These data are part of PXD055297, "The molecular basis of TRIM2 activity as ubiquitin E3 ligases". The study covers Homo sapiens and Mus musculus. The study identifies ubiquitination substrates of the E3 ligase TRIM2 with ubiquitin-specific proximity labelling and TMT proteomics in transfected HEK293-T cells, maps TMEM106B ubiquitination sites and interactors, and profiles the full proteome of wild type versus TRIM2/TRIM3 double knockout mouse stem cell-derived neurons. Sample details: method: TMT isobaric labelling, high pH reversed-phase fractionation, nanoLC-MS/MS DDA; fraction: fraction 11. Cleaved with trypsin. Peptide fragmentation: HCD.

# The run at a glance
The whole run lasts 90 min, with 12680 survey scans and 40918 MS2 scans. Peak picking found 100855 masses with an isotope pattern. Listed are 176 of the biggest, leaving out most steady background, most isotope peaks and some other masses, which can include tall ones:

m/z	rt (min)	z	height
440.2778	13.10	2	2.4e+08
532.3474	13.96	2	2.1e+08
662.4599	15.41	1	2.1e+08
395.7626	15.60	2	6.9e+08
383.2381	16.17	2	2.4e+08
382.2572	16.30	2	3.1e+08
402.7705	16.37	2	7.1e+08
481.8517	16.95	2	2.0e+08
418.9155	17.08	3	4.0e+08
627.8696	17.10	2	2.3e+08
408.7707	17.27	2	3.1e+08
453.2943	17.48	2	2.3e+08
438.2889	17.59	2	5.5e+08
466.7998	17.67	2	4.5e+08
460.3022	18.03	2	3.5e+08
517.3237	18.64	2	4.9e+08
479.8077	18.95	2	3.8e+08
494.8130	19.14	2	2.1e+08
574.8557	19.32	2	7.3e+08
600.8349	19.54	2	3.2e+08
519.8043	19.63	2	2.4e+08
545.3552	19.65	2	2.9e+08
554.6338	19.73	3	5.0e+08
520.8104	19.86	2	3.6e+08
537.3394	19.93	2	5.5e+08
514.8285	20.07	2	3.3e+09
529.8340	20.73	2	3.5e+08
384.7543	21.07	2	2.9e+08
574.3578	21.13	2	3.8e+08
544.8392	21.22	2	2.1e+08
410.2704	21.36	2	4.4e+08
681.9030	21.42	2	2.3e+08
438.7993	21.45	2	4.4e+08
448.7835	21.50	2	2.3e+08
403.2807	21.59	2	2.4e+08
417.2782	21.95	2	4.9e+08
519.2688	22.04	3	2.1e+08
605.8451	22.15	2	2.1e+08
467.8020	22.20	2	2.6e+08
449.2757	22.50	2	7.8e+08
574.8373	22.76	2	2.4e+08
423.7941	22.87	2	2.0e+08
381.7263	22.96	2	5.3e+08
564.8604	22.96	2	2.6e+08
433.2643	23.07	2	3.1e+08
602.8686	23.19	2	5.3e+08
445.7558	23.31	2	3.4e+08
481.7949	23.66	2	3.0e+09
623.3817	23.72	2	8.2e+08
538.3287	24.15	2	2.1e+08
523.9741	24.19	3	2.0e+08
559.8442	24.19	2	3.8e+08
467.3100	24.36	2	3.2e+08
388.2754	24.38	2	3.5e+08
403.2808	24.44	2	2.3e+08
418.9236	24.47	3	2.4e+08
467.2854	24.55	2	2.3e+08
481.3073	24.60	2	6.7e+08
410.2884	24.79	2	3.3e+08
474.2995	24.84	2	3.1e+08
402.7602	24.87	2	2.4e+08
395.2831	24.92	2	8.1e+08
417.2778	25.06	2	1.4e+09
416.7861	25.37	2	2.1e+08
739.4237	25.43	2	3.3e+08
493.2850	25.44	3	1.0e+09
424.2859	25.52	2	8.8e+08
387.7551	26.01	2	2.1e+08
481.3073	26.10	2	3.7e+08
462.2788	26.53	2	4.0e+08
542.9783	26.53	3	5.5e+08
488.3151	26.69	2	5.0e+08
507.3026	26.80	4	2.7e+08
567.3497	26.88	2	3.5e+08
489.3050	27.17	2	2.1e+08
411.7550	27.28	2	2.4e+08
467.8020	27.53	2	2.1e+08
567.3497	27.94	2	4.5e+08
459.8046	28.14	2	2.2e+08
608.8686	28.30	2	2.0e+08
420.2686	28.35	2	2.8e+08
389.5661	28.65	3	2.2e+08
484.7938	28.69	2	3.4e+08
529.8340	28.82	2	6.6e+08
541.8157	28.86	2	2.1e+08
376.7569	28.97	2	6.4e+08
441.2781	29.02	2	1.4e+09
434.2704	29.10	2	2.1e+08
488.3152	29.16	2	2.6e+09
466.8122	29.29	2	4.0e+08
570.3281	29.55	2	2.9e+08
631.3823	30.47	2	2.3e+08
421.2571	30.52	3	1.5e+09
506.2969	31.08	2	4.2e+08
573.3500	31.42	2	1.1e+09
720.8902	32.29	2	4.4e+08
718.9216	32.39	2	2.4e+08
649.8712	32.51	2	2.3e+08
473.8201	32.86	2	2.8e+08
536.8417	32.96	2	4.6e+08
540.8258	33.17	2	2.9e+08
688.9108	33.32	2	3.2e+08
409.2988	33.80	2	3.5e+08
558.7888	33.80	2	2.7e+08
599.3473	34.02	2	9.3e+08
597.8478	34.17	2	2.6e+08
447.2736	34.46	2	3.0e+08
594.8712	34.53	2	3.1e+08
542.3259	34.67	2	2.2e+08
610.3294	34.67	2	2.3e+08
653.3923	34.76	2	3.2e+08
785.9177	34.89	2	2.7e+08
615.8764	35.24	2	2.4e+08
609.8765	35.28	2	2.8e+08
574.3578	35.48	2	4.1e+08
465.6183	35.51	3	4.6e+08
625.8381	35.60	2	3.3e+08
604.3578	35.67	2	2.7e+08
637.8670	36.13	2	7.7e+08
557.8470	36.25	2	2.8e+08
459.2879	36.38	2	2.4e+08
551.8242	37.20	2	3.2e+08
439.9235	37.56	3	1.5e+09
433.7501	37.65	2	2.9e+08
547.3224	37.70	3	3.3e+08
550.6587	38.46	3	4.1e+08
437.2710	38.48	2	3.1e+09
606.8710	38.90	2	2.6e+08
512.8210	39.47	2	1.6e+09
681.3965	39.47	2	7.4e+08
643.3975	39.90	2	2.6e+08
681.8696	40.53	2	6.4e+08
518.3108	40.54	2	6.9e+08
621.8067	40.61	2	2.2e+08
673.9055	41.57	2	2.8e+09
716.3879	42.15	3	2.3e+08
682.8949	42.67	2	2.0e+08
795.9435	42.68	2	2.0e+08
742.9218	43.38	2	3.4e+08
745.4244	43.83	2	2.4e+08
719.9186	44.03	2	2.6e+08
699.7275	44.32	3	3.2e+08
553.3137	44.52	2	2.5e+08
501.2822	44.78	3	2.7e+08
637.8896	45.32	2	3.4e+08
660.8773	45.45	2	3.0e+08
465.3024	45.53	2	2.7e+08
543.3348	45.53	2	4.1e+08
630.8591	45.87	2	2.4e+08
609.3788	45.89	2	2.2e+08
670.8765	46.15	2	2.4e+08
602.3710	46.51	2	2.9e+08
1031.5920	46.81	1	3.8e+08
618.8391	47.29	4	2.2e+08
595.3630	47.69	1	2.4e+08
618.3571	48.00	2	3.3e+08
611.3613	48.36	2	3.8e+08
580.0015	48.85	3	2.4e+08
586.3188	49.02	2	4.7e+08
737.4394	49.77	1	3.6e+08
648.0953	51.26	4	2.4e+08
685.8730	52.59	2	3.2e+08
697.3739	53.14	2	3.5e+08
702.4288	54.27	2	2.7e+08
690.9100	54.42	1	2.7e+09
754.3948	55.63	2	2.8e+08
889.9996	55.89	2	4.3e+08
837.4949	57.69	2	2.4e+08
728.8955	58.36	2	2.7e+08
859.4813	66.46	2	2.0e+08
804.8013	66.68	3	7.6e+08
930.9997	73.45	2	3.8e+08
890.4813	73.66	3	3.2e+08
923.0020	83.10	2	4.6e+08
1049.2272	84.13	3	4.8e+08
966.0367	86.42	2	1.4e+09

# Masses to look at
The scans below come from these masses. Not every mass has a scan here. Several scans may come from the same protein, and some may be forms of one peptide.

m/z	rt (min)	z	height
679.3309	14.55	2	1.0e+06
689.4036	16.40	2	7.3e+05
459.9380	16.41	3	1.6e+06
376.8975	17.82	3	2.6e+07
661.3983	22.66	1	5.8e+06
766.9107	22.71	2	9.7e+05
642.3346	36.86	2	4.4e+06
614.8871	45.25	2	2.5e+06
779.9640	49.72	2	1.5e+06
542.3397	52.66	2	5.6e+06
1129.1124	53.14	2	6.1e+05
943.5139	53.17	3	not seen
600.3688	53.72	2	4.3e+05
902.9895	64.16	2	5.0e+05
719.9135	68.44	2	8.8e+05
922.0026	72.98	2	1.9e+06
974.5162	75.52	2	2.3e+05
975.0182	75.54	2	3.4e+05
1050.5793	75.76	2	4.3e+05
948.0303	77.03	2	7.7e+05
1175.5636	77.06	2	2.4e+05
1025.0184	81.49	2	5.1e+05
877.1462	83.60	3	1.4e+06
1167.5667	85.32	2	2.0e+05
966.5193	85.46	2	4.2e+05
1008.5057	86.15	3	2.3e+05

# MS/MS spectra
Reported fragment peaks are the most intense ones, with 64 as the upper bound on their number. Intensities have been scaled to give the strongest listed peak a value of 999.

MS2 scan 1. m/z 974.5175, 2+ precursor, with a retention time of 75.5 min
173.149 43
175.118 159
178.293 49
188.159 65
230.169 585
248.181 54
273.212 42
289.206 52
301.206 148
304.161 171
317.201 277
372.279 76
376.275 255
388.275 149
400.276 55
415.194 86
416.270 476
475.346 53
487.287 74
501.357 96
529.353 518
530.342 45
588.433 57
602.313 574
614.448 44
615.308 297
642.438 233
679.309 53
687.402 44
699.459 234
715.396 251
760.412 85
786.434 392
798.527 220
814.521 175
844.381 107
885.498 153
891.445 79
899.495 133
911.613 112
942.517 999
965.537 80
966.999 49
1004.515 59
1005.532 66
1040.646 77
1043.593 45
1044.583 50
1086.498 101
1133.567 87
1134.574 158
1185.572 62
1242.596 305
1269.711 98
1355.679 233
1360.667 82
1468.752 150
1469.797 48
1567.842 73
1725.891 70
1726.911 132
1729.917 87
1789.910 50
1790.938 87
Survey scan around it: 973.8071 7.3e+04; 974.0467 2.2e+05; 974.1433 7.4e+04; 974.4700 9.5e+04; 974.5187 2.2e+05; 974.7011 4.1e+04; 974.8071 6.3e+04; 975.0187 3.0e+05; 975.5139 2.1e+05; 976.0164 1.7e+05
Peaks accounted for:
mz,ion
175.118,y1 +R
304.161,y2 +E
679.309,y5 +VM[Oxidation]E
317.201,b1 +[TMT6plex]-S
416.270,b2 +V
529.353,b3 +I
642.438,b4 +I
699.459,b5 +G
798.527,b6 +V
911.613,b7 +I
1040.646,b8 +E
1269.711,b11 +GGD
415.194,y3-H2O
615.308,y5-CH4SO
844.381,y8-CH4SO
1086.498,y10-CH4SO
1185.572,y11-CH4SO
1242.596,y12-CH4SO
1355.679,y13-CH4SO
1468.752,y14-CH4SO
289.206,a1
388.275,a2
501.357,a3
942.517,parent-CH4SO++
230.169,tag ion
Likeliest peptide: [TMT6plex]-SVIIGVIEGGDVM[Oxidation]EER (99%)
Source protein: Queuine tRNA-ribosyltransferase accessory subunit 2 (Qtrt2, B8ZXI1)

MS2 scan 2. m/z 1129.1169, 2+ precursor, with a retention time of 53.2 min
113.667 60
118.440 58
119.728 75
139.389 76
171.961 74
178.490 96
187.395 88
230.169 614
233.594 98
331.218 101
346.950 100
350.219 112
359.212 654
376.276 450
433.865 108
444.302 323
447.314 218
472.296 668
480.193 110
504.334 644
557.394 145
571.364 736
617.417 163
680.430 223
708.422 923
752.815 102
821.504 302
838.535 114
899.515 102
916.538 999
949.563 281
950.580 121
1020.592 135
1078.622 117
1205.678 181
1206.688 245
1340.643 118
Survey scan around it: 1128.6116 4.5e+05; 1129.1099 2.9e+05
Peaks accounted for: nothing assigned
Likeliest peptide: no reliable match

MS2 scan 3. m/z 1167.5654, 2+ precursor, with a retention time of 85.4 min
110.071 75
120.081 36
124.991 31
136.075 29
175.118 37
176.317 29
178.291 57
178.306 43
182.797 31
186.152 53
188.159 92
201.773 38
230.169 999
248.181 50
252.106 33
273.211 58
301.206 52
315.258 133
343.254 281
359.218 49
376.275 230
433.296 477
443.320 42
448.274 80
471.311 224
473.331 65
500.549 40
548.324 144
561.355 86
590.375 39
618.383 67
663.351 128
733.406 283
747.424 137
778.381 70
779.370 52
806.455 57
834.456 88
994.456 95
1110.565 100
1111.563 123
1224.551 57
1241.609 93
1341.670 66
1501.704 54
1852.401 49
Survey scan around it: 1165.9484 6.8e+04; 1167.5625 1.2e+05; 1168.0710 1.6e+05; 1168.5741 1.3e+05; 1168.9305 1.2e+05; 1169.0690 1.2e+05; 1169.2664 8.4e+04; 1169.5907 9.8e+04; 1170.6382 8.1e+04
Peaks accounted for:
mz,ion
376.275,y1 +K[TMT6plex]
433.296,y2 +G
548.324,y3 +D
663.351,y4 +D
778.381,y5 +D
994.456,y7 +SE
1224.551,y9 +MV
343.254,b1 +[TMT6plex]-L
471.311,b2 +Q
618.383,b3 +F
733.406,b4 +D
834.456,b5 +T
1110.565,b7 +FE
1241.609,b8 +M
315.258,a1
443.320,a2
806.455,a5
120.081,imm F
230.169,tag ion
1111.563,b7 isotope
Likeliest peptide: [TMT6plex]-LQFDTFEMVSEDDDGK[TMT6plex] (99%)
Source protein: Dual E2 ubiquitin-conjugating enzyme/E3 ubiquitin-protein ligase BIRC6 (Birc6, O88738)

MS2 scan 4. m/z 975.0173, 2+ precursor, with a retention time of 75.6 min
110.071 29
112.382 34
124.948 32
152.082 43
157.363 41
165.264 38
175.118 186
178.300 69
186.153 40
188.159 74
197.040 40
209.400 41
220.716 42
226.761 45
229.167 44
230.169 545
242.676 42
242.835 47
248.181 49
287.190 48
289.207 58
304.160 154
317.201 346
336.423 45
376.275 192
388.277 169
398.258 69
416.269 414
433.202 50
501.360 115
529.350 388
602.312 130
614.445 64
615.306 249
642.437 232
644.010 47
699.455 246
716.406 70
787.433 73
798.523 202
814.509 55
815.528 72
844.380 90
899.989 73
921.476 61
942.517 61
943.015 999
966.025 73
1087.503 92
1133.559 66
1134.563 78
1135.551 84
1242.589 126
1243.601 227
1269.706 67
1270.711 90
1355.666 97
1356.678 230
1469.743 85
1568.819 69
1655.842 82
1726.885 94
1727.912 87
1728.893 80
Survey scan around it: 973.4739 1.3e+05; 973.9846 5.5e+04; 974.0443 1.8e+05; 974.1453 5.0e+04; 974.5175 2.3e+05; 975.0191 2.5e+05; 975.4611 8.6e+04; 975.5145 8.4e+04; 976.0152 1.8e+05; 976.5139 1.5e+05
Peaks accounted for:
mz,ion
175.118,y1 +R
304.160,y2 +E
433.202,y3 +E
317.201,b1 +[TMT6plex]-S
416.269,b2 +V
529.350,b3 +I
642.437,b4 +I
699.455,b5 +G
798.523,b6 +V
1269.706,b11
615.306,y5-CH4SO
844.380,y8-CH4SO
1242.589,y12-CH4SO
1355.666,y13-CH4SO
398.258,b2-H2O
289.207,a1
388.277,a2
501.360,a3
614.445,a4
942.517,parent-CH4SO++
230.169,tag ion
943.015,parent-CH4SO++ isotope
1243.601,y12-CH4SO isotope
1270.711,b11 isotope
1356.678,y13-CH4SO isotope
Likeliest peptide: [TMT6plex]-SVIIGVIEGGDVM[Oxidation]EER as its M+1 isotope (99%)
Source protein: Queuine tRNA-ribosyltransferase accessory subunit 2 (Qtrt2, B8ZXI1)

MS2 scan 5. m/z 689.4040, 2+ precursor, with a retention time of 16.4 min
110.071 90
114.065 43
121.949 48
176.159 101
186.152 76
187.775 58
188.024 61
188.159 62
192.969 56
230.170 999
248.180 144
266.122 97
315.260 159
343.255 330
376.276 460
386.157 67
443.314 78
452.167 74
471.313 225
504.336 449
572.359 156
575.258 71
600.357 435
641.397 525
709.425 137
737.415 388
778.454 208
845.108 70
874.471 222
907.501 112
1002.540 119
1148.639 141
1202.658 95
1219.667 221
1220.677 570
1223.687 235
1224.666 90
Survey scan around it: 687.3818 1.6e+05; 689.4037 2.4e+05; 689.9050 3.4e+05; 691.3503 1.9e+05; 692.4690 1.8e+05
Peaks accounted for:
mz,ion
376.276,y1 +K[TMT6plex]
504.336,y2 +Q
641.397,y3 +H
778.454,y4 +H
907.501,y5 +E
343.255,b1 +[TMT6plex]-L
471.313,b2 +Q
600.357,b3 +E
737.415,b4 +H
874.471,b5 +H
1002.540,b6 +Q
315.260,a1
443.314,a2
572.359,a3
709.425,a4
110.071,imm H
230.170,tag ion
Likeliest peptide: [TMT6plex]-LQEHHQK[TMT6plex] (99%)
Source protein: GRIP and coiled-coil domain-containing protein 2 (Gcc2, Q8CHG3)

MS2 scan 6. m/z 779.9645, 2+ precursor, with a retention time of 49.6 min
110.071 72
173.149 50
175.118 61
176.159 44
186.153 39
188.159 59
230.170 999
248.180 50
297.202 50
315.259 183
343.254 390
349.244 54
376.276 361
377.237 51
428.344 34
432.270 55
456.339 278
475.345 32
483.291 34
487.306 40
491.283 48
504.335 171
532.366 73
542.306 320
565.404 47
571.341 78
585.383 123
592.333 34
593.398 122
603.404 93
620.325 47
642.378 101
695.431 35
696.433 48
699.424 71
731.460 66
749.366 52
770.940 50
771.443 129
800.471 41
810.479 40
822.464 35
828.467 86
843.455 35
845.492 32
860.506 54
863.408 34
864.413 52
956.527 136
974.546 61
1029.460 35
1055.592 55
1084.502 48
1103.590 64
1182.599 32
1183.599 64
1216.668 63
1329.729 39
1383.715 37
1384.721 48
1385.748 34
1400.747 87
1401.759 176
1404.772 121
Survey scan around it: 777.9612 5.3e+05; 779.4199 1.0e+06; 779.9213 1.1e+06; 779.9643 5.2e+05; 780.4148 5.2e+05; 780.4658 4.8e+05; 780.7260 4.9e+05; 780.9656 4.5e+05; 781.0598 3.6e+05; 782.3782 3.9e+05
Peaks accounted for:
mz,ion
376.276,y1 +K[TMT6plex]
504.335,y2 +Q
603.404,y3 +V
731.460,y4 +Q
860.506,y5 +E
974.546,y6 +N
1103.590,y7 +E
1216.668,y8 +L
343.254,b1 +[TMT6plex]-L
456.339,b2 +L
585.383,b3 +E
699.424,b4 +N
828.467,b5 +E
956.527,b6 +Q
1055.592,b7 +V
487.306,y2-NH3
315.259,a1
428.344,a2
800.471,a5
230.170,tag ion
Likeliest peptide: [TMT6plex]-LLENEQVQK[TMT6plex] (99%)
Source protein: GRIP and coiled-coil domain-containing protein 2 (Gcc2, Q8CHG3)
Probable co-eluting peptide: [TMT6plex]-FNEENYGVK[TMT6plex] [z=2] - y2 475.345, b2 491.283, y3 532.366, b3 620.325, y4 695.431, b4 749.366, b5 863.408

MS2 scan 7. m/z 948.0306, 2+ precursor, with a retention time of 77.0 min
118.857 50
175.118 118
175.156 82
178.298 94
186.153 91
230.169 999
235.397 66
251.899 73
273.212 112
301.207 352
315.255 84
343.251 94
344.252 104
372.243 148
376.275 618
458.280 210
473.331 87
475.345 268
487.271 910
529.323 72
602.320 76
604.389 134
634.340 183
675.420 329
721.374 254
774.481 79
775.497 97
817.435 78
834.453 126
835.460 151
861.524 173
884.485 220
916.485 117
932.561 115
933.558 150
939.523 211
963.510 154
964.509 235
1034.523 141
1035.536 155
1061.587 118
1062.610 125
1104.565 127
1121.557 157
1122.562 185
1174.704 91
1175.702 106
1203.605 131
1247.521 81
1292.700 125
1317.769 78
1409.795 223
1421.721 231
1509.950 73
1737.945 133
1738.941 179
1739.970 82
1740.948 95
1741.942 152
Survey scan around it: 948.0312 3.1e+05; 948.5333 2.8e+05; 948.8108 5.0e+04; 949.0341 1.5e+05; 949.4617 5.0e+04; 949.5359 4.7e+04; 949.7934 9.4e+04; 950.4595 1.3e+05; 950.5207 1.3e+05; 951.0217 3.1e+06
Peaks accounted for:
mz,ion
376.275,y1 +K[TMT6plex]
475.345,y2 +V
604.389,y3 +E
675.420,y4 +A
774.481,y5 +V
861.524,y6 +S
932.561,y7 +A
1061.587,y8 +E
1174.704,y9 +L
301.207,b1 +[TMT6plex]-A
372.243,b2 +A
487.271,b3 +D
634.340,b4 +F
721.374,b5 +S
834.453,b6 +L
963.510,b7 +E
1034.523,b8 +A
1121.557,b9 +S
273.212,a1
344.252,a2
939.523,parent-NH3++
230.169,tag ion
1035.536,b8 isotope
1122.562,b9 isotope
1175.702,y9 isotope
Likeliest peptide: [TMT6plex]-AADFSLEASVAEVK[TMT6plex] (99%)
Source protein: Kinetochore-associated protein DSN1 homolog (Dsn1, Q9CYC5)

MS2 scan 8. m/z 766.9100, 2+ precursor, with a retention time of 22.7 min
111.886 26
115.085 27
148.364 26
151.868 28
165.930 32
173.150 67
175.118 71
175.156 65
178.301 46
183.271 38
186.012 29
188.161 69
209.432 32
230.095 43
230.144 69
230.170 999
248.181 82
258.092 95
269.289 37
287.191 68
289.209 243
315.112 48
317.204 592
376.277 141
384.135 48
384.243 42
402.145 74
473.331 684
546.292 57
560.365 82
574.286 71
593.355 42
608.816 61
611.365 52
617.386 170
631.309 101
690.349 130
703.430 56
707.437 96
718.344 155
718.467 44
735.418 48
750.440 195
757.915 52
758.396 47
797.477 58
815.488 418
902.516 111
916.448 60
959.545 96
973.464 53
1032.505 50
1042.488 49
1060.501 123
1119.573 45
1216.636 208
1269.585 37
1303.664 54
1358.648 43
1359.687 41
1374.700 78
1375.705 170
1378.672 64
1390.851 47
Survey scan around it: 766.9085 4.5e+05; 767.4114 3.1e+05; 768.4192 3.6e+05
Peaks accounted for:
mz,ion
376.277,y1 +K[TMT6plex]
473.331,y2 +P
560.365,y3 +S
617.386,y4 +G
815.488,y6 +PT
902.516,y7 +S
959.545,y8 +G
1119.573,y9 +C[Carbamidomethyl]
1216.636,y10 +P
608.816,y10++
317.204,b1 +[TMT6plex]-S
574.286,b3 +PC[Carbamidomethyl]
631.309,b4 +G
718.344,b5 +S
916.448,b7 +PT
973.464,b8 +G
1060.501,b9 +S
797.477,y6-H2O
1042.488,b9-H2O
289.209,a1
546.292,a3
690.349,a5
1032.505,a9
757.915,parent-H2O++
758.396,parent-NH3++
230.095,internal-PC[Carbamidomethyl]-CO
258.092,internal-PC[Carbamidomethyl]
315.112,internal-PC[Carbamidomethyl]G
402.145,internal-PC[Carbamidomethyl]GS
230.170,tag ion
Likeliest peptide: [TMT6plex]-SPC[Carbamidomethyl]GSPTGSPK[TMT6plex] (99%)
Source protein: E3 ubiquitin-protein ligase CBL-B (Cblb, Q3TTA7)

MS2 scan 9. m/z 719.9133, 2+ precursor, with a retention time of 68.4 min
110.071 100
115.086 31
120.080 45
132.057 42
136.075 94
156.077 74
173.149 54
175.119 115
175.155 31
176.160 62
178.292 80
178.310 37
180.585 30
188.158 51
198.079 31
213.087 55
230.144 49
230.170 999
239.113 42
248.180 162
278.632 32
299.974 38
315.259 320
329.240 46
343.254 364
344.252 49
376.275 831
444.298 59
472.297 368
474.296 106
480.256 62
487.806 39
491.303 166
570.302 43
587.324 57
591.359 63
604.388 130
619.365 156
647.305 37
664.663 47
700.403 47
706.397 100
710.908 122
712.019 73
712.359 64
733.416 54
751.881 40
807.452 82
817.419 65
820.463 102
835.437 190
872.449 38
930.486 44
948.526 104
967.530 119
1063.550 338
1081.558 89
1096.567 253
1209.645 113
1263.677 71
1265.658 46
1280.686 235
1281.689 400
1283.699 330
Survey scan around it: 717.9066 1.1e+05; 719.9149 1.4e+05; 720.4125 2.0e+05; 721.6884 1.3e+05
Peaks accounted for:
mz,ion
376.275,y1 +K[TMT6plex]
491.303,y2 +D
604.388,y3 +L
820.463,y5 +SE
967.530,y6 +F
1096.567,y7 +E
343.254,b1 +[TMT6plex]-I
472.297,b2 +E
619.365,b3 +F
706.397,b4 +S
835.437,b5 +E
948.526,b6 +L
1063.550,b7 +D
315.259,a1
444.298,a2
710.908,parent-H2O++
120.080,imm F
230.170,tag ion
Likeliest peptide: [TMT6plex]-IEFSELDK[TMT6plex] (99%)
Source protein: Phosphomannomutase 1 (Pmm1, O35621)

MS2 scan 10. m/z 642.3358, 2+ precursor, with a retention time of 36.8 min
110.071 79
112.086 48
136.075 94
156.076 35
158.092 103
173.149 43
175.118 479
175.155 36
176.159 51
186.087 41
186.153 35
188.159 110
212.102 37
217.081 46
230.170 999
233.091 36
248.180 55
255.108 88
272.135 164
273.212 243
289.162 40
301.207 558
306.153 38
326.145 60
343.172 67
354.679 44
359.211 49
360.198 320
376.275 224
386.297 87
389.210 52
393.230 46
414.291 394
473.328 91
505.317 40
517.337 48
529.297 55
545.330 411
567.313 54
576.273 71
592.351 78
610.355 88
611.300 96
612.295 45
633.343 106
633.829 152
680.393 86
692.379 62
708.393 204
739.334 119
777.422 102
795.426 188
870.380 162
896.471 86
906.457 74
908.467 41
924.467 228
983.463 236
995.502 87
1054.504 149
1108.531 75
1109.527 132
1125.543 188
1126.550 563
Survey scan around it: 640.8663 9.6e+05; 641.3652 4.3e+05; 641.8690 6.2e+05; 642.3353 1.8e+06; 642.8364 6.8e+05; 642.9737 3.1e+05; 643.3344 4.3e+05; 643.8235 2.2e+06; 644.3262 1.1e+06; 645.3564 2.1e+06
Peaks accounted for:
mz,ion
175.118,y1 +R
289.162,y2 +N
360.198,y3 +A
576.273,y5 +SE
739.334,y6 +Y
870.380,y7 +M
983.463,y8 +L
301.207,b1 +[TMT6plex]-A
414.291,b2 +L
545.330,b3 +M
708.393,b4 +Y
795.426,b5 +S
924.467,b6 +E
995.502,b7 +A
158.092,y1-NH3
272.135,y2-NH3
343.172,y3-NH3
777.422,b5-H2O
906.457,b6-H2O
273.212,a1
386.297,a2
517.337,a3
896.471,a6
186.087,internal-AN
217.081,internal-SE
112.086,imm R-NH3
136.075,imm Y
230.170,tag ion
Likeliest peptide: [TMT6plex]-ALMYSEANR (99%)
Source protein: Dual E2 ubiquitin-conjugating enzyme/E3 ubiquitin-protein ligase BIRC6 (Birc6, O88738)

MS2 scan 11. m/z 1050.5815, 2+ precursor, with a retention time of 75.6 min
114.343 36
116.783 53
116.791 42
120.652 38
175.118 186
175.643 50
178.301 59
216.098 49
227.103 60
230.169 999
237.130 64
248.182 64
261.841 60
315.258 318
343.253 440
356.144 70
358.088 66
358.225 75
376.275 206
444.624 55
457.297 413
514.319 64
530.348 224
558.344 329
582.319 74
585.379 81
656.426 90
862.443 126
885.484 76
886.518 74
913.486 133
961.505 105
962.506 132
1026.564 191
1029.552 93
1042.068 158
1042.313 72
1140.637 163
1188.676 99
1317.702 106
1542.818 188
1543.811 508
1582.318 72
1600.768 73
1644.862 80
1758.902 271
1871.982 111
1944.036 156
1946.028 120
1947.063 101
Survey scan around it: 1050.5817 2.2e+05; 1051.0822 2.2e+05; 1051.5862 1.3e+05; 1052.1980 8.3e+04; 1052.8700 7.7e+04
Peaks accounted for:
mz,ion
175.118,y1 +R
862.443,y9
961.505,y10 +V
1542.818,y15
343.253,b1 +[TMT6plex]-L
457.297,b2 +N
558.344,b3 +T
913.486,b6 +PEE
1026.564,b7 +L
315.258,a1
530.348,a3
885.484,a6
1042.068,parent-NH3++
216.098,internal-AGS
356.144,internal-PEE
230.169,tag ion
Likeliest peptide: [TMT6plex]-LNTPEELIVAGSQSGSIR (90%)
Source protein: Katanin p80 WD40 repeat-containing subunit B1 (Katnb1, Q8BG40)

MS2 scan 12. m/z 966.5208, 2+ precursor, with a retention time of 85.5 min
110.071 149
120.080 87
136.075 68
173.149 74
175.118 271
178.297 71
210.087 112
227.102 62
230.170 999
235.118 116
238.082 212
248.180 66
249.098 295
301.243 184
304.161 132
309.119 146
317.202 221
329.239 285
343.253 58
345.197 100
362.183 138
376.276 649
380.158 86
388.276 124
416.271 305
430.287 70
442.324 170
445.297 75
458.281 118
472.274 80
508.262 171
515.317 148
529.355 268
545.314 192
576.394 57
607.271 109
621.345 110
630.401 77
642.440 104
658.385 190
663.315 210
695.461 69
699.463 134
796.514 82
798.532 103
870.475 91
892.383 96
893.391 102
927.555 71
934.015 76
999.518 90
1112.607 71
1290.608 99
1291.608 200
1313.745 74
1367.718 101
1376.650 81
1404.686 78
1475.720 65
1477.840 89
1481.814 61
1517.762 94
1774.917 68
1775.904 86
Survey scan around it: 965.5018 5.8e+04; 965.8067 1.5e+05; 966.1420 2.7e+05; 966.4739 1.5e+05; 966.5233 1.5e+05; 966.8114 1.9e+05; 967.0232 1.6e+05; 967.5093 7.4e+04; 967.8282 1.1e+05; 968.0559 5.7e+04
Compared with scan 1, this peptide measures about 15.99 Da lighter. The peaks in common include scan 1's b1, b2, b3, b4, b5, b6, y1 and y2. Shifted by that mass: that scan's y5 to 663.315.
Peaks accounted for:
mz,ion
175.118,y1 +R
304.161,y2 +E
663.315,y5 +VME
892.383,y8 +GGD
1290.608,y12
317.202,b1 +[TMT6plex]-S
416.271,b2 +V
529.355,b3 +I
642.440,b4 +I
699.463,b5 +G
798.532,b6 +V
1481.814,b13-H2O
388.276,a2
230.170,tag ion
893.391,y8 isotope
Likeliest peptide: [TMT6plex]-SVIIGVIEGGDVMEER (99%)
Source protein: Queuine tRNA-ribosyltransferase accessory subunit 2 (Qtrt2, B8ZXI1)

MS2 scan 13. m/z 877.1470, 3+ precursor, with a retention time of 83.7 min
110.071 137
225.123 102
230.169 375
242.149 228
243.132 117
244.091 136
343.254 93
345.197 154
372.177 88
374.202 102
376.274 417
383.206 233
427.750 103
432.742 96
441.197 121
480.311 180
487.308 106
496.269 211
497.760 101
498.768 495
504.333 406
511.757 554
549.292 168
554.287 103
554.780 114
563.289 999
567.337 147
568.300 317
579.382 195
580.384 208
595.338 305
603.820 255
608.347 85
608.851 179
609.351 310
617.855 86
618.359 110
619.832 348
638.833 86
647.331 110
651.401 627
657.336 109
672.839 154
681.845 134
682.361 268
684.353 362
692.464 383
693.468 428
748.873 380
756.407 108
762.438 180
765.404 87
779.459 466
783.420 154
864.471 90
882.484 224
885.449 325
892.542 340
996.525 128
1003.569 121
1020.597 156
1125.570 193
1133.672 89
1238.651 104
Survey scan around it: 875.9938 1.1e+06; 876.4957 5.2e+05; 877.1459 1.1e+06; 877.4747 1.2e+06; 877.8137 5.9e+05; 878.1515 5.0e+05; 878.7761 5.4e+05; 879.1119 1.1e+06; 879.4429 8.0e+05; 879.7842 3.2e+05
Peaks accounted for:
mz,ion
376.274,y1 +K[TMT6plex]
504.333,y2 +Q
651.401,y3 +F
779.459,y4 +Q
892.542,y5 +L
1020.597,y6 +Q
1133.672,y7 +L
496.269,b2 +[TMT6plex]-EH
595.338,b3 +V
783.420,b5 +ST
882.484,b6 +V
996.525,b7 +N
498.768,b7++
1125.570,b8 +E
563.289,b8++
1238.651,b9 +L
619.832,b9++
684.353,b10++ +E
748.873,b11++ +E
487.308,y2-NH3
762.438,y4-NH3
1003.569,y6-NH3
765.404,b5-H2O
383.206,b5-H2O++
864.471,b6-H2O
432.742,b6-H2O++
554.287,b8-H2O++
554.780,b8-NH3++
225.123,internal-EL-H2O
242.149,internal-LQ
243.132,internal-EL
244.091,internal-NE
372.177,internal-ELE
110.071,imm H
230.169,tag ion
Likeliest peptide: [TMT6plex]-EHVSTVNELEELQLQFQK[TMT6plex] (99%)
Source protein: GRIP and coiled-coil domain-containing protein 2 (Gcc2, Q8CHG3)

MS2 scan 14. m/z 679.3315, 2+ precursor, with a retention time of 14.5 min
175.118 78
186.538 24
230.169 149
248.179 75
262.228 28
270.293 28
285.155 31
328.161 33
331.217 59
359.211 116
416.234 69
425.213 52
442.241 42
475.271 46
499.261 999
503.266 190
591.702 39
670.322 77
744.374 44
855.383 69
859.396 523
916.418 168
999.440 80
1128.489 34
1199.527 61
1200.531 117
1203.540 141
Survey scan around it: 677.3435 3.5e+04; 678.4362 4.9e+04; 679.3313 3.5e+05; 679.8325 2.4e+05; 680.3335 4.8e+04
Peaks accounted for:
mz,ion
175.118,y1 +R
442.241,y4 +PP[Oxidation]G
499.261,y5 +G
855.383,y9
999.440,y11 +GS
359.211,b1 +[TMT6plex]-E
416.234,b2 +G
503.266,b3 +S
744.374,b6 +P[Oxidation]GA
859.396,b7 +D
916.418,b8 +G
328.161,y3-NH3
425.213,y4-NH3
331.217,a1
475.271,a3
670.322,parent-H2O++
230.169,tag ion
Likeliest peptide: [TMT6plex]-EGSP[Oxidation]GADGPP[Oxidation]GR (75%)
Source protein: Collagen alpha-1(II) chain (Col2a1, P28481), if the peptide is right

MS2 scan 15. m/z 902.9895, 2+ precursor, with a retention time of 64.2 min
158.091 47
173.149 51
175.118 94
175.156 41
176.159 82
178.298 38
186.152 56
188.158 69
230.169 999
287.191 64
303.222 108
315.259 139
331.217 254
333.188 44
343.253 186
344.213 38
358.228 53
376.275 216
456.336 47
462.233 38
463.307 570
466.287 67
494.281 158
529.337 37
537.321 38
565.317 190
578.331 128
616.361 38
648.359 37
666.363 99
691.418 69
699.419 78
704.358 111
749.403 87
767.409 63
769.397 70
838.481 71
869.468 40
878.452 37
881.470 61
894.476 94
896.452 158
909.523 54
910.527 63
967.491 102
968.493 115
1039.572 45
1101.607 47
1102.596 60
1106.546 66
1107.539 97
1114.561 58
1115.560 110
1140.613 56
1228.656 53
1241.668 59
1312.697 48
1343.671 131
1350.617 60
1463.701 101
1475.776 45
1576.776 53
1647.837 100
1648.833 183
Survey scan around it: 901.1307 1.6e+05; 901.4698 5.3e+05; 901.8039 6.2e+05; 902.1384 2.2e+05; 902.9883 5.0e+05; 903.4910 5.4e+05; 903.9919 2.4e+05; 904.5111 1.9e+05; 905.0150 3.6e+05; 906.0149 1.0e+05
Peaks accounted for:
mz,ion
376.275,y1 +K[TMT6plex]
463.307,y2 +S
578.331,y3 +D
691.418,y4 +I
838.481,y5 +F
909.523,y6 +A
331.217,b1 +[TMT6plex]-T
494.281,b2 +Y
565.317,b3 +A
666.363,b4 +T
767.409,b5 +T
896.452,b6 +E
967.491,b7 +A
1114.561,b8 +F
648.359,b4-H2O
749.403,b5-H2O
878.452,b6-H2O
303.222,a1
466.287,a2
537.321,a3
894.476,parent-NH3++
230.169,tag ion
968.493,b7 isotope
Likeliest peptide: [TMT6plex]-TYATTEAFIDSK[TMT6plex] (99%)
Source protein: Synapsin-3 (Syn3, Q8JZP2)

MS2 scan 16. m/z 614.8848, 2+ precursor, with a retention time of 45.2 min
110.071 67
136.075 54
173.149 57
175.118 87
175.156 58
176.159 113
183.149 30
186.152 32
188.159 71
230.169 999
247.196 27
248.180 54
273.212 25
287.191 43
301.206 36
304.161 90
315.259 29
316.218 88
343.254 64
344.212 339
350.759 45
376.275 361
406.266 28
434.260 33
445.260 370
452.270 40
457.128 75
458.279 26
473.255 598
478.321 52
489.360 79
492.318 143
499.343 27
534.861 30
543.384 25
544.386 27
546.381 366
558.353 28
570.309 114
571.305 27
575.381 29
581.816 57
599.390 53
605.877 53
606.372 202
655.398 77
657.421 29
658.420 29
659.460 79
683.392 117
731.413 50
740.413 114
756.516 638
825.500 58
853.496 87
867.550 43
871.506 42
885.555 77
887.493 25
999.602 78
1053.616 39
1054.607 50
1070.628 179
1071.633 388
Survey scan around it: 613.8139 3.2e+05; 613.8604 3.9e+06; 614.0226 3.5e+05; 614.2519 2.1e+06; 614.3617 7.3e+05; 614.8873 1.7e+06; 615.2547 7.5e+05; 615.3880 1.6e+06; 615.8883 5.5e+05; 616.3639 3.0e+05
Peaks accounted for:
mz,ion
376.275,y1 +K[TMT6plex]
489.360,y2 +L
546.381,y3 +G
659.460,y4 +I
756.516,y5 +P
885.555,y6 +E
344.212,b1 +[TMT6plex]-N
473.255,b2 +E
570.309,b3 +P
683.392,b4 +I
740.413,b5 +G
853.496,b6 +L
867.550,y6-H2O
316.218,a1
445.260,a2
655.398,a4
825.500,a6
605.877,parent-H2O++
606.372,parent-NH3++
230.169,tag ion
Likeliest peptide: [TMT6plex]-NEPIGLK[TMT6plex] (99%)
Source protein: Katanin p80 WD40 repeat-containing subunit B1 (Katnb1, Q8BG40)

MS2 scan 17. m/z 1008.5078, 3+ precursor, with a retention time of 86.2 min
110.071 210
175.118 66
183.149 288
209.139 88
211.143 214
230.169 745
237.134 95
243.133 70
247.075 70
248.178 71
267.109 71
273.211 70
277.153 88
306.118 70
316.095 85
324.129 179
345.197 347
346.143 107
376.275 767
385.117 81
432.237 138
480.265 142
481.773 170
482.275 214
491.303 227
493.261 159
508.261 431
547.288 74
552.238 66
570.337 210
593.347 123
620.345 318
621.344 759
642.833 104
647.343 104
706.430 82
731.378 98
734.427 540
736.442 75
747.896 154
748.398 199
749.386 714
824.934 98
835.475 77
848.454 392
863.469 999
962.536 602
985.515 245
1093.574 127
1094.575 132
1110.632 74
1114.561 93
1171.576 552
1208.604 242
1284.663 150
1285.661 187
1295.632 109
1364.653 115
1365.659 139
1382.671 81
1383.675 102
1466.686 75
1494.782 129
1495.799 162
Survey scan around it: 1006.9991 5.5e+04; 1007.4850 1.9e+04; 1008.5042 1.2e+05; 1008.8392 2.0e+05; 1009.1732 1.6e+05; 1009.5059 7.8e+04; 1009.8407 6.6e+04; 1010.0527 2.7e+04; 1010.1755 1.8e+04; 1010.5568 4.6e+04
Peaks accounted for:
mz,ion
376.275,y1 +K[TMT6plex]
491.303,y2 +D
620.345,y3 +E
749.386,y4 +E
848.454,y5 +V
985.515,y6 +H
493.261,y6++
1114.561,y7 +E
1171.576,y8 +G
1284.663,y9 +I
642.833,y9++
1494.782,y11 +PL
747.896,y11++
345.197,b1 +[TMT6plex]-D
508.261,b2 +Y
621.344,b3 +I
734.427,b4 +I
863.469,b5 +E
962.536,b6 +V
1093.574,b7 +M
1208.604,b8 +D
1295.632,b9 +S
1382.671,b10 +S
731.378,y4-H2O
1364.653,b10-H2O
480.265,a2
593.347,a3
706.430,a4
835.475,a5
183.149,internal-PL-CO
209.139,internal-HV-CO
211.143,internal-PL
237.134,internal-HV
243.133,internal-IE
247.075,internal-MD
267.109,internal-EH
277.153,internal-YI
306.118,internal-GEH-H2O
324.129,internal-GEH
346.143,internal-VMD
110.071,imm H
230.169,tag ion
748.398,y11++ isotope
1094.575,b7 isotope
1285.661,y9 isotope
1365.659,b10-H2O isotope
1383.675,b10 isotope
Likeliest peptide: [TMT6plex]-DYIIEVMDSSM[Oxidation]PLIGEHVEEDK[TMT6plex] (99%)
Source protein: Synapsin-3 (Syn3, Q8JZP2)

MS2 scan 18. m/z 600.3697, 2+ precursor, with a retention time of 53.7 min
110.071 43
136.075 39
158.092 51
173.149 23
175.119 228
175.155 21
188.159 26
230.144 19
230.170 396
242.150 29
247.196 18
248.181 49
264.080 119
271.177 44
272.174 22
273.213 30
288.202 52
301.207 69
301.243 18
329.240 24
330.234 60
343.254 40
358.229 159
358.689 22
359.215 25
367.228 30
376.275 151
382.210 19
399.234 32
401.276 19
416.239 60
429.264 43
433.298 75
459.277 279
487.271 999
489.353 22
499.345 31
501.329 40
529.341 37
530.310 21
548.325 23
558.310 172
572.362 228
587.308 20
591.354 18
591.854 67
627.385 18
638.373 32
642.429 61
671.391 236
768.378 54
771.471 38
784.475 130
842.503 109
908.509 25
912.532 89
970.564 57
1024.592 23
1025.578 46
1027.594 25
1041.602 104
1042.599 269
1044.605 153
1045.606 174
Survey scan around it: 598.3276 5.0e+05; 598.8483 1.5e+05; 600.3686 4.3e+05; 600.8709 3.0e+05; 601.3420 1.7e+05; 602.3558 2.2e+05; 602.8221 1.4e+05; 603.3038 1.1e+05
Peaks accounted for:
mz,ion
175.119,y1 +R
288.202,y2 +L
529.341,y4 +LQ
642.429,y5 +I
771.471,y6 +E
842.503,y7 +A
358.229,b1 +[TMT6plex]-Q
429.264,b2 +A
558.310,b3 +E
671.391,b4 +I
784.475,b5 +L
912.532,b6 +Q
158.092,y1-NH3
271.177,y2-NH3
399.234,y3-NH3
330.234,a1
530.310,a3
591.854,parent-NH3++
230.170,tag ion
Likeliest peptide: [TMT6plex]-QAEILQLR (99%)
Source protein: GRIP and coiled-coil domain-containing protein 2 (Gcc2, Q8CHG3)

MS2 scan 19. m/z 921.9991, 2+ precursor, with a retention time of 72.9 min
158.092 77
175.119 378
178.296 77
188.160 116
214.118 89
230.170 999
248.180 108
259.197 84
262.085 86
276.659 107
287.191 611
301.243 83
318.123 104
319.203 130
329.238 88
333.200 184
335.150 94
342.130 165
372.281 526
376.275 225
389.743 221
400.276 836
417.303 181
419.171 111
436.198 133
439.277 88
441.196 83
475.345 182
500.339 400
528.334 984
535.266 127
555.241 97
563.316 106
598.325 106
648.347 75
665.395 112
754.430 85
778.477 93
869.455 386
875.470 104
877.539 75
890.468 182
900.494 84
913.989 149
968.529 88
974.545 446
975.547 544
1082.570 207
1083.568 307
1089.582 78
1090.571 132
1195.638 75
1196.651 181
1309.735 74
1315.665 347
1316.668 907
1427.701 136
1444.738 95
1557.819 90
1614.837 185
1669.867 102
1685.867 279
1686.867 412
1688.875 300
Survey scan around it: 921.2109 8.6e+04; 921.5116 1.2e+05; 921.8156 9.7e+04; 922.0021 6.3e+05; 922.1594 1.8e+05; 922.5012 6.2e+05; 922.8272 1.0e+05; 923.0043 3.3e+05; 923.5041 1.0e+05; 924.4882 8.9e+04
Peaks accounted for:
mz,ion
175.119,y1 +R
335.150,y2 +C[Carbamidomethyl]
436.198,y3 +T
535.266,y4 +V
648.347,y5 +L
875.470,y7 +NL
974.545,y8 +V
1315.665,y11 +PED
287.191,b1 +[TMT6plex]-G
400.276,b2 +L
528.334,b3 +Q
754.430,b5 +PE
869.455,b6 +D
968.529,b7 +V
1082.570,b8 +N
158.092,y1-NH3
318.123,y2-NH3
419.171,y3-NH3
259.197,a1
372.281,a2
500.339,a3
214.118,internal-VN
262.085,internal-TC[Carbamidomethyl]
342.130,internal-PED
441.196,internal-PEDV
555.241,internal-PEDVN
230.170,tag ion
975.547,y8 isotope
Likeliest peptide: [TMT6plex]-GLQPEDVNLLVTC[Carbamidomethyl]R (99%)
Source protein: Sodium/myo-inositol cotransporter (Slc5a3, Q9JKZ2)

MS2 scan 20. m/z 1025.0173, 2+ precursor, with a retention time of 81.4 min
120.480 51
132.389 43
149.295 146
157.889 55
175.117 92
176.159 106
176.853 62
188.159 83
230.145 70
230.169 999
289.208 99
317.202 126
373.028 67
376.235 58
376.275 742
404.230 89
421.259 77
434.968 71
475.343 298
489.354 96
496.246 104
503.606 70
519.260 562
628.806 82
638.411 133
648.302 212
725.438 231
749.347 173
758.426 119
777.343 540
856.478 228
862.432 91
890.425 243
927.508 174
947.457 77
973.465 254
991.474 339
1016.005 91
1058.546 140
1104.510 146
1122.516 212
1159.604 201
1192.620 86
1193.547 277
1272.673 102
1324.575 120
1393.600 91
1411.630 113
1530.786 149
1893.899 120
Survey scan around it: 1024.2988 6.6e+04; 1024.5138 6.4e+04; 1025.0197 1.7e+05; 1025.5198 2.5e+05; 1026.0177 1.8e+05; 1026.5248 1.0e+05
Peaks accounted for:
mz,ion
376.275,y1 +K[TMT6plex]
475.343,y2 +V
638.411,y3 +Y
725.438,y4 +S
856.478,y5 +M
927.508,y6 +A
1058.546,y7 +M
1159.604,y8 +T
1272.673,y9 +L
1530.786,y11 +EE
317.202,b1 +[TMT6plex]-S
404.230,b2 +S
519.260,b3 +D
648.302,b4 +E
777.343,b5 +E
890.425,b6 +L
991.474,b7 +T
1122.516,b8 +M
1193.547,b9 +A
1324.575,b10 +M
1411.630,b11 +S
973.465,b7-H2O
1104.510,b8-H2O
1393.600,b11-H2O
289.208,a1
376.235,a2
749.347,a5
862.432,a6
1016.005,parent-H2O++
230.169,tag ion
Likeliest peptide: [TMT6plex]-SSDEELTMAMSYVK[TMT6plex] (99%)
Source protein: Sequestosome-1 (Sqstm1, Q64337)

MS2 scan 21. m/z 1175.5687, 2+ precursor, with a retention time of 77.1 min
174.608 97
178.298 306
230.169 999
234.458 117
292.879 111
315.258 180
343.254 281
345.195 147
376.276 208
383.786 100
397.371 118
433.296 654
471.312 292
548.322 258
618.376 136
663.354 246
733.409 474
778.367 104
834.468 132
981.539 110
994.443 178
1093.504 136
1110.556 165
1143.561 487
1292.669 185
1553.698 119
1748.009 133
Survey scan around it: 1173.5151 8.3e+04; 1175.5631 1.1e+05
Against scan 3, the neutral mass is about 16.01 Da heavier. The peaks in common include that scan's b5, b7, y1, y2, y3, y4, y5 and y7.
Peaks accounted for:
mz,ion
376.276,y1 +K[TMT6plex]
433.296,y2 +G
548.322,y3 +D
663.354,y4 +D
778.367,y5 +D
994.443,y7 +SE
1093.504,y8 +V
343.254,b1 +[TMT6plex]-L
471.312,b2 +Q
618.376,b3 +F
733.409,b4 +D
834.468,b5 +T
981.539,b6 +F
1110.556,b7 +E
1292.669,b9-CH4SO
315.258,a1
1143.561,parent-CH4SO++
230.169,tag ion
Likeliest peptide: [TMT6plex]-LQFDTFEM[Oxidation]VSEDDDGK[TMT6plex] (90%)
Source protein: Dual E2 ubiquitin-conjugating enzyme/E3 ubiquitin-protein ligase BIRC6 (Birc6, O88738)

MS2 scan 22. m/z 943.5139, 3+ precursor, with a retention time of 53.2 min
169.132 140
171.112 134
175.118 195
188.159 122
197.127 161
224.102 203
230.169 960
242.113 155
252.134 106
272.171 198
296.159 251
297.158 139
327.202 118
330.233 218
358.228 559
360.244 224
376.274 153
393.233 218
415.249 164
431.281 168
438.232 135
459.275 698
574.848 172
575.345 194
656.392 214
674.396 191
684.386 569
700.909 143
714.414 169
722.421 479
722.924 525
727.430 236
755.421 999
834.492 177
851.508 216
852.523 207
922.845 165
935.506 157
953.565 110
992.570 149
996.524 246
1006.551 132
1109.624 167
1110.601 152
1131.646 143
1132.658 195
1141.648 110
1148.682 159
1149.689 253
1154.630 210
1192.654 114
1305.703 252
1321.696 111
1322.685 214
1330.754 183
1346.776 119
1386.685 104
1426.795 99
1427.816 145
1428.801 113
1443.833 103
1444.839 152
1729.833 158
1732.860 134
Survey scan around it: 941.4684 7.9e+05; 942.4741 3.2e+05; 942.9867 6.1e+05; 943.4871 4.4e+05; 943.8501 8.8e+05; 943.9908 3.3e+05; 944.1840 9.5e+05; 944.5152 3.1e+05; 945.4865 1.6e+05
Peaks accounted for:
mz,ion
175.118,y1 +R
272.171,y2 +P
851.508,y7
1148.682,y10 +PVT
574.848,y10++
1346.776,y12 +PT
1443.833,y13 +P
722.421,y13++
358.228,b1 +[TMT6plex]-Q
459.275,b2 +T
684.386,b4 +PQ
755.421,b5 +A
996.524,b8 +PSG
1109.624,b9 +L
834.492,y7-NH3
1131.646,y10-NH3
1426.795,y13-NH3
1192.654,b10-CH4SO
1321.696,b11-CH4SO
330.233,a1
431.281,a2
656.392,a4
727.430,a5
224.102,internal-PSG-H2O
242.113,internal-PSG
296.159,internal-PPT
327.202,internal-VVQ
230.169,tag ion
575.345,y10++ isotope
722.924,y13++ isotope
1132.658,y10-NH3 isotope
1444.839,y13 isotope
Likeliest peptide: [TMT6plex]-QTPQAPSGLM[Oxidation]EPPTPVTPVVQRPR (99%)
Source protein: Synapsin-3 (Syn3, Q8JZP2)

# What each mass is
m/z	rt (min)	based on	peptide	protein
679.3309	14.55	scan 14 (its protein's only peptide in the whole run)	[TMT6plex]-EGSP[Oxidation]GADGPP[Oxidation]GR (uncertain)	Col2a1, if the peptide is right (rests on one peptide)
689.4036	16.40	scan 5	[TMT6plex]-LQEHHQK[TMT6plex]	Gcc2
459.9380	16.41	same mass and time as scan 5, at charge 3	[TMT6plex]-LQEHHQK[TMT6plex]	Gcc2
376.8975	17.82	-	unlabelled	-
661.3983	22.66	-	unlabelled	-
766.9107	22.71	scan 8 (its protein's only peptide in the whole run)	[TMT6plex]-SPC[Carbamidomethyl]GSPTGSPK[TMT6plex]	Cblb (rests on one peptide)
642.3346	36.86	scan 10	[TMT6plex]-ALMYSEANR	Birc6
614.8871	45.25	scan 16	[TMT6plex]-NEPIGLK[TMT6plex]	Katnb1
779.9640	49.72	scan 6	[TMT6plex]-LLENEQVQK[TMT6plex]	Gcc2
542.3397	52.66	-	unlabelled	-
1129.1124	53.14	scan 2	unlabelled	-
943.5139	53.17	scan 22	[TMT6plex]-QTPQAPSGLM[Oxidation]EPPTPVTPVVQRPR	Syn3
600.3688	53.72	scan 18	[TMT6plex]-QAEILQLR	Gcc2
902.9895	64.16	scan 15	[TMT6plex]-TYATTEAFIDSK[TMT6plex]	Syn3
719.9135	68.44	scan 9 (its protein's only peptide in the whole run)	[TMT6plex]-IEFSELDK[TMT6plex]	Pmm1 (rests on one peptide)
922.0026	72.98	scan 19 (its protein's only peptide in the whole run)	[TMT6plex]-GLQPEDVNLLVTC[Carbamidomethyl]R	Slc5a3 (rests on one peptide)
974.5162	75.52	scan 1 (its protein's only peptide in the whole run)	[TMT6plex]-SVIIGVIEGGDVM[Oxidation]EER	Qtrt2 (rests on one peptide)
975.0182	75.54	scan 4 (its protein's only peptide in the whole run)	[TMT6plex]-SVIIGVIEGGDVM[Oxidation]EER as its M+1 isotope	Qtrt2 (rests on one peptide)
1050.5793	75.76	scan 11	[TMT6plex]-LNTPEELIVAGSQSGSIR	Katnb1
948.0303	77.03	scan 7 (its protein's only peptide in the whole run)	[TMT6plex]-AADFSLEASVAEVK[TMT6plex]	Dsn1 (rests on one peptide)
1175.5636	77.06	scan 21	[TMT6plex]-LQFDTFEM[Oxidation]VSEDDDGK[TMT6plex]	Birc6
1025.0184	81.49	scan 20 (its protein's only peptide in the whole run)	[TMT6plex]-SSDEELTMAMSYVK[TMT6plex]	Sqstm1 (rests on one peptide)
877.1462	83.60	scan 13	[TMT6plex]-EHVSTVNELEELQLQFQK[TMT6plex]	Gcc2
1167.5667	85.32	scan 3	[TMT6plex]-LQFDTFEMVSEDDDGK[TMT6plex]	Birc6
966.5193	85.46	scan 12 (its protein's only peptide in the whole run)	[TMT6plex]-SVIIGVIEGGDVMEER	Qtrt2 (rests on one peptide)
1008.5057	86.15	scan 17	[TMT6plex]-DYIIEVMDSSM[Oxidation]PLIGEHVEEDK[TMT6plex]	Syn3

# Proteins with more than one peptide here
- Scans 3, 10 and 21: 2 peptides of Dual E2 ubiquitin-conjugating enzyme/E3 ubiquitin-protein ligase BIRC6 (Birc6, O88738). These scans cover residues 284-292 and 4560-4575 of its 4882 residues.
- Scans 5, 6, 13 and 18: 4 peptides of GRIP and coiled-coil domain-containing protein 2 (Gcc2, Q8CHG3). These scans cover residues 237-244, 424-430, 735-743 and 1108-1125 of its 1680 residues.
- Scans 11 and 16: 2 peptides of Katanin p80 WD40 repeat-containing subunit B1 (Katnb1, Q8BG40). These scans cover residues 71-88 and 463-469 of its 658 residues.
- Scans 15, 17 and 22: 3 peptides of Synapsin-3 (Syn3, Q8JZP2). These scans cover residues 69-92, 278-289 and 360-381 of its 579 residues.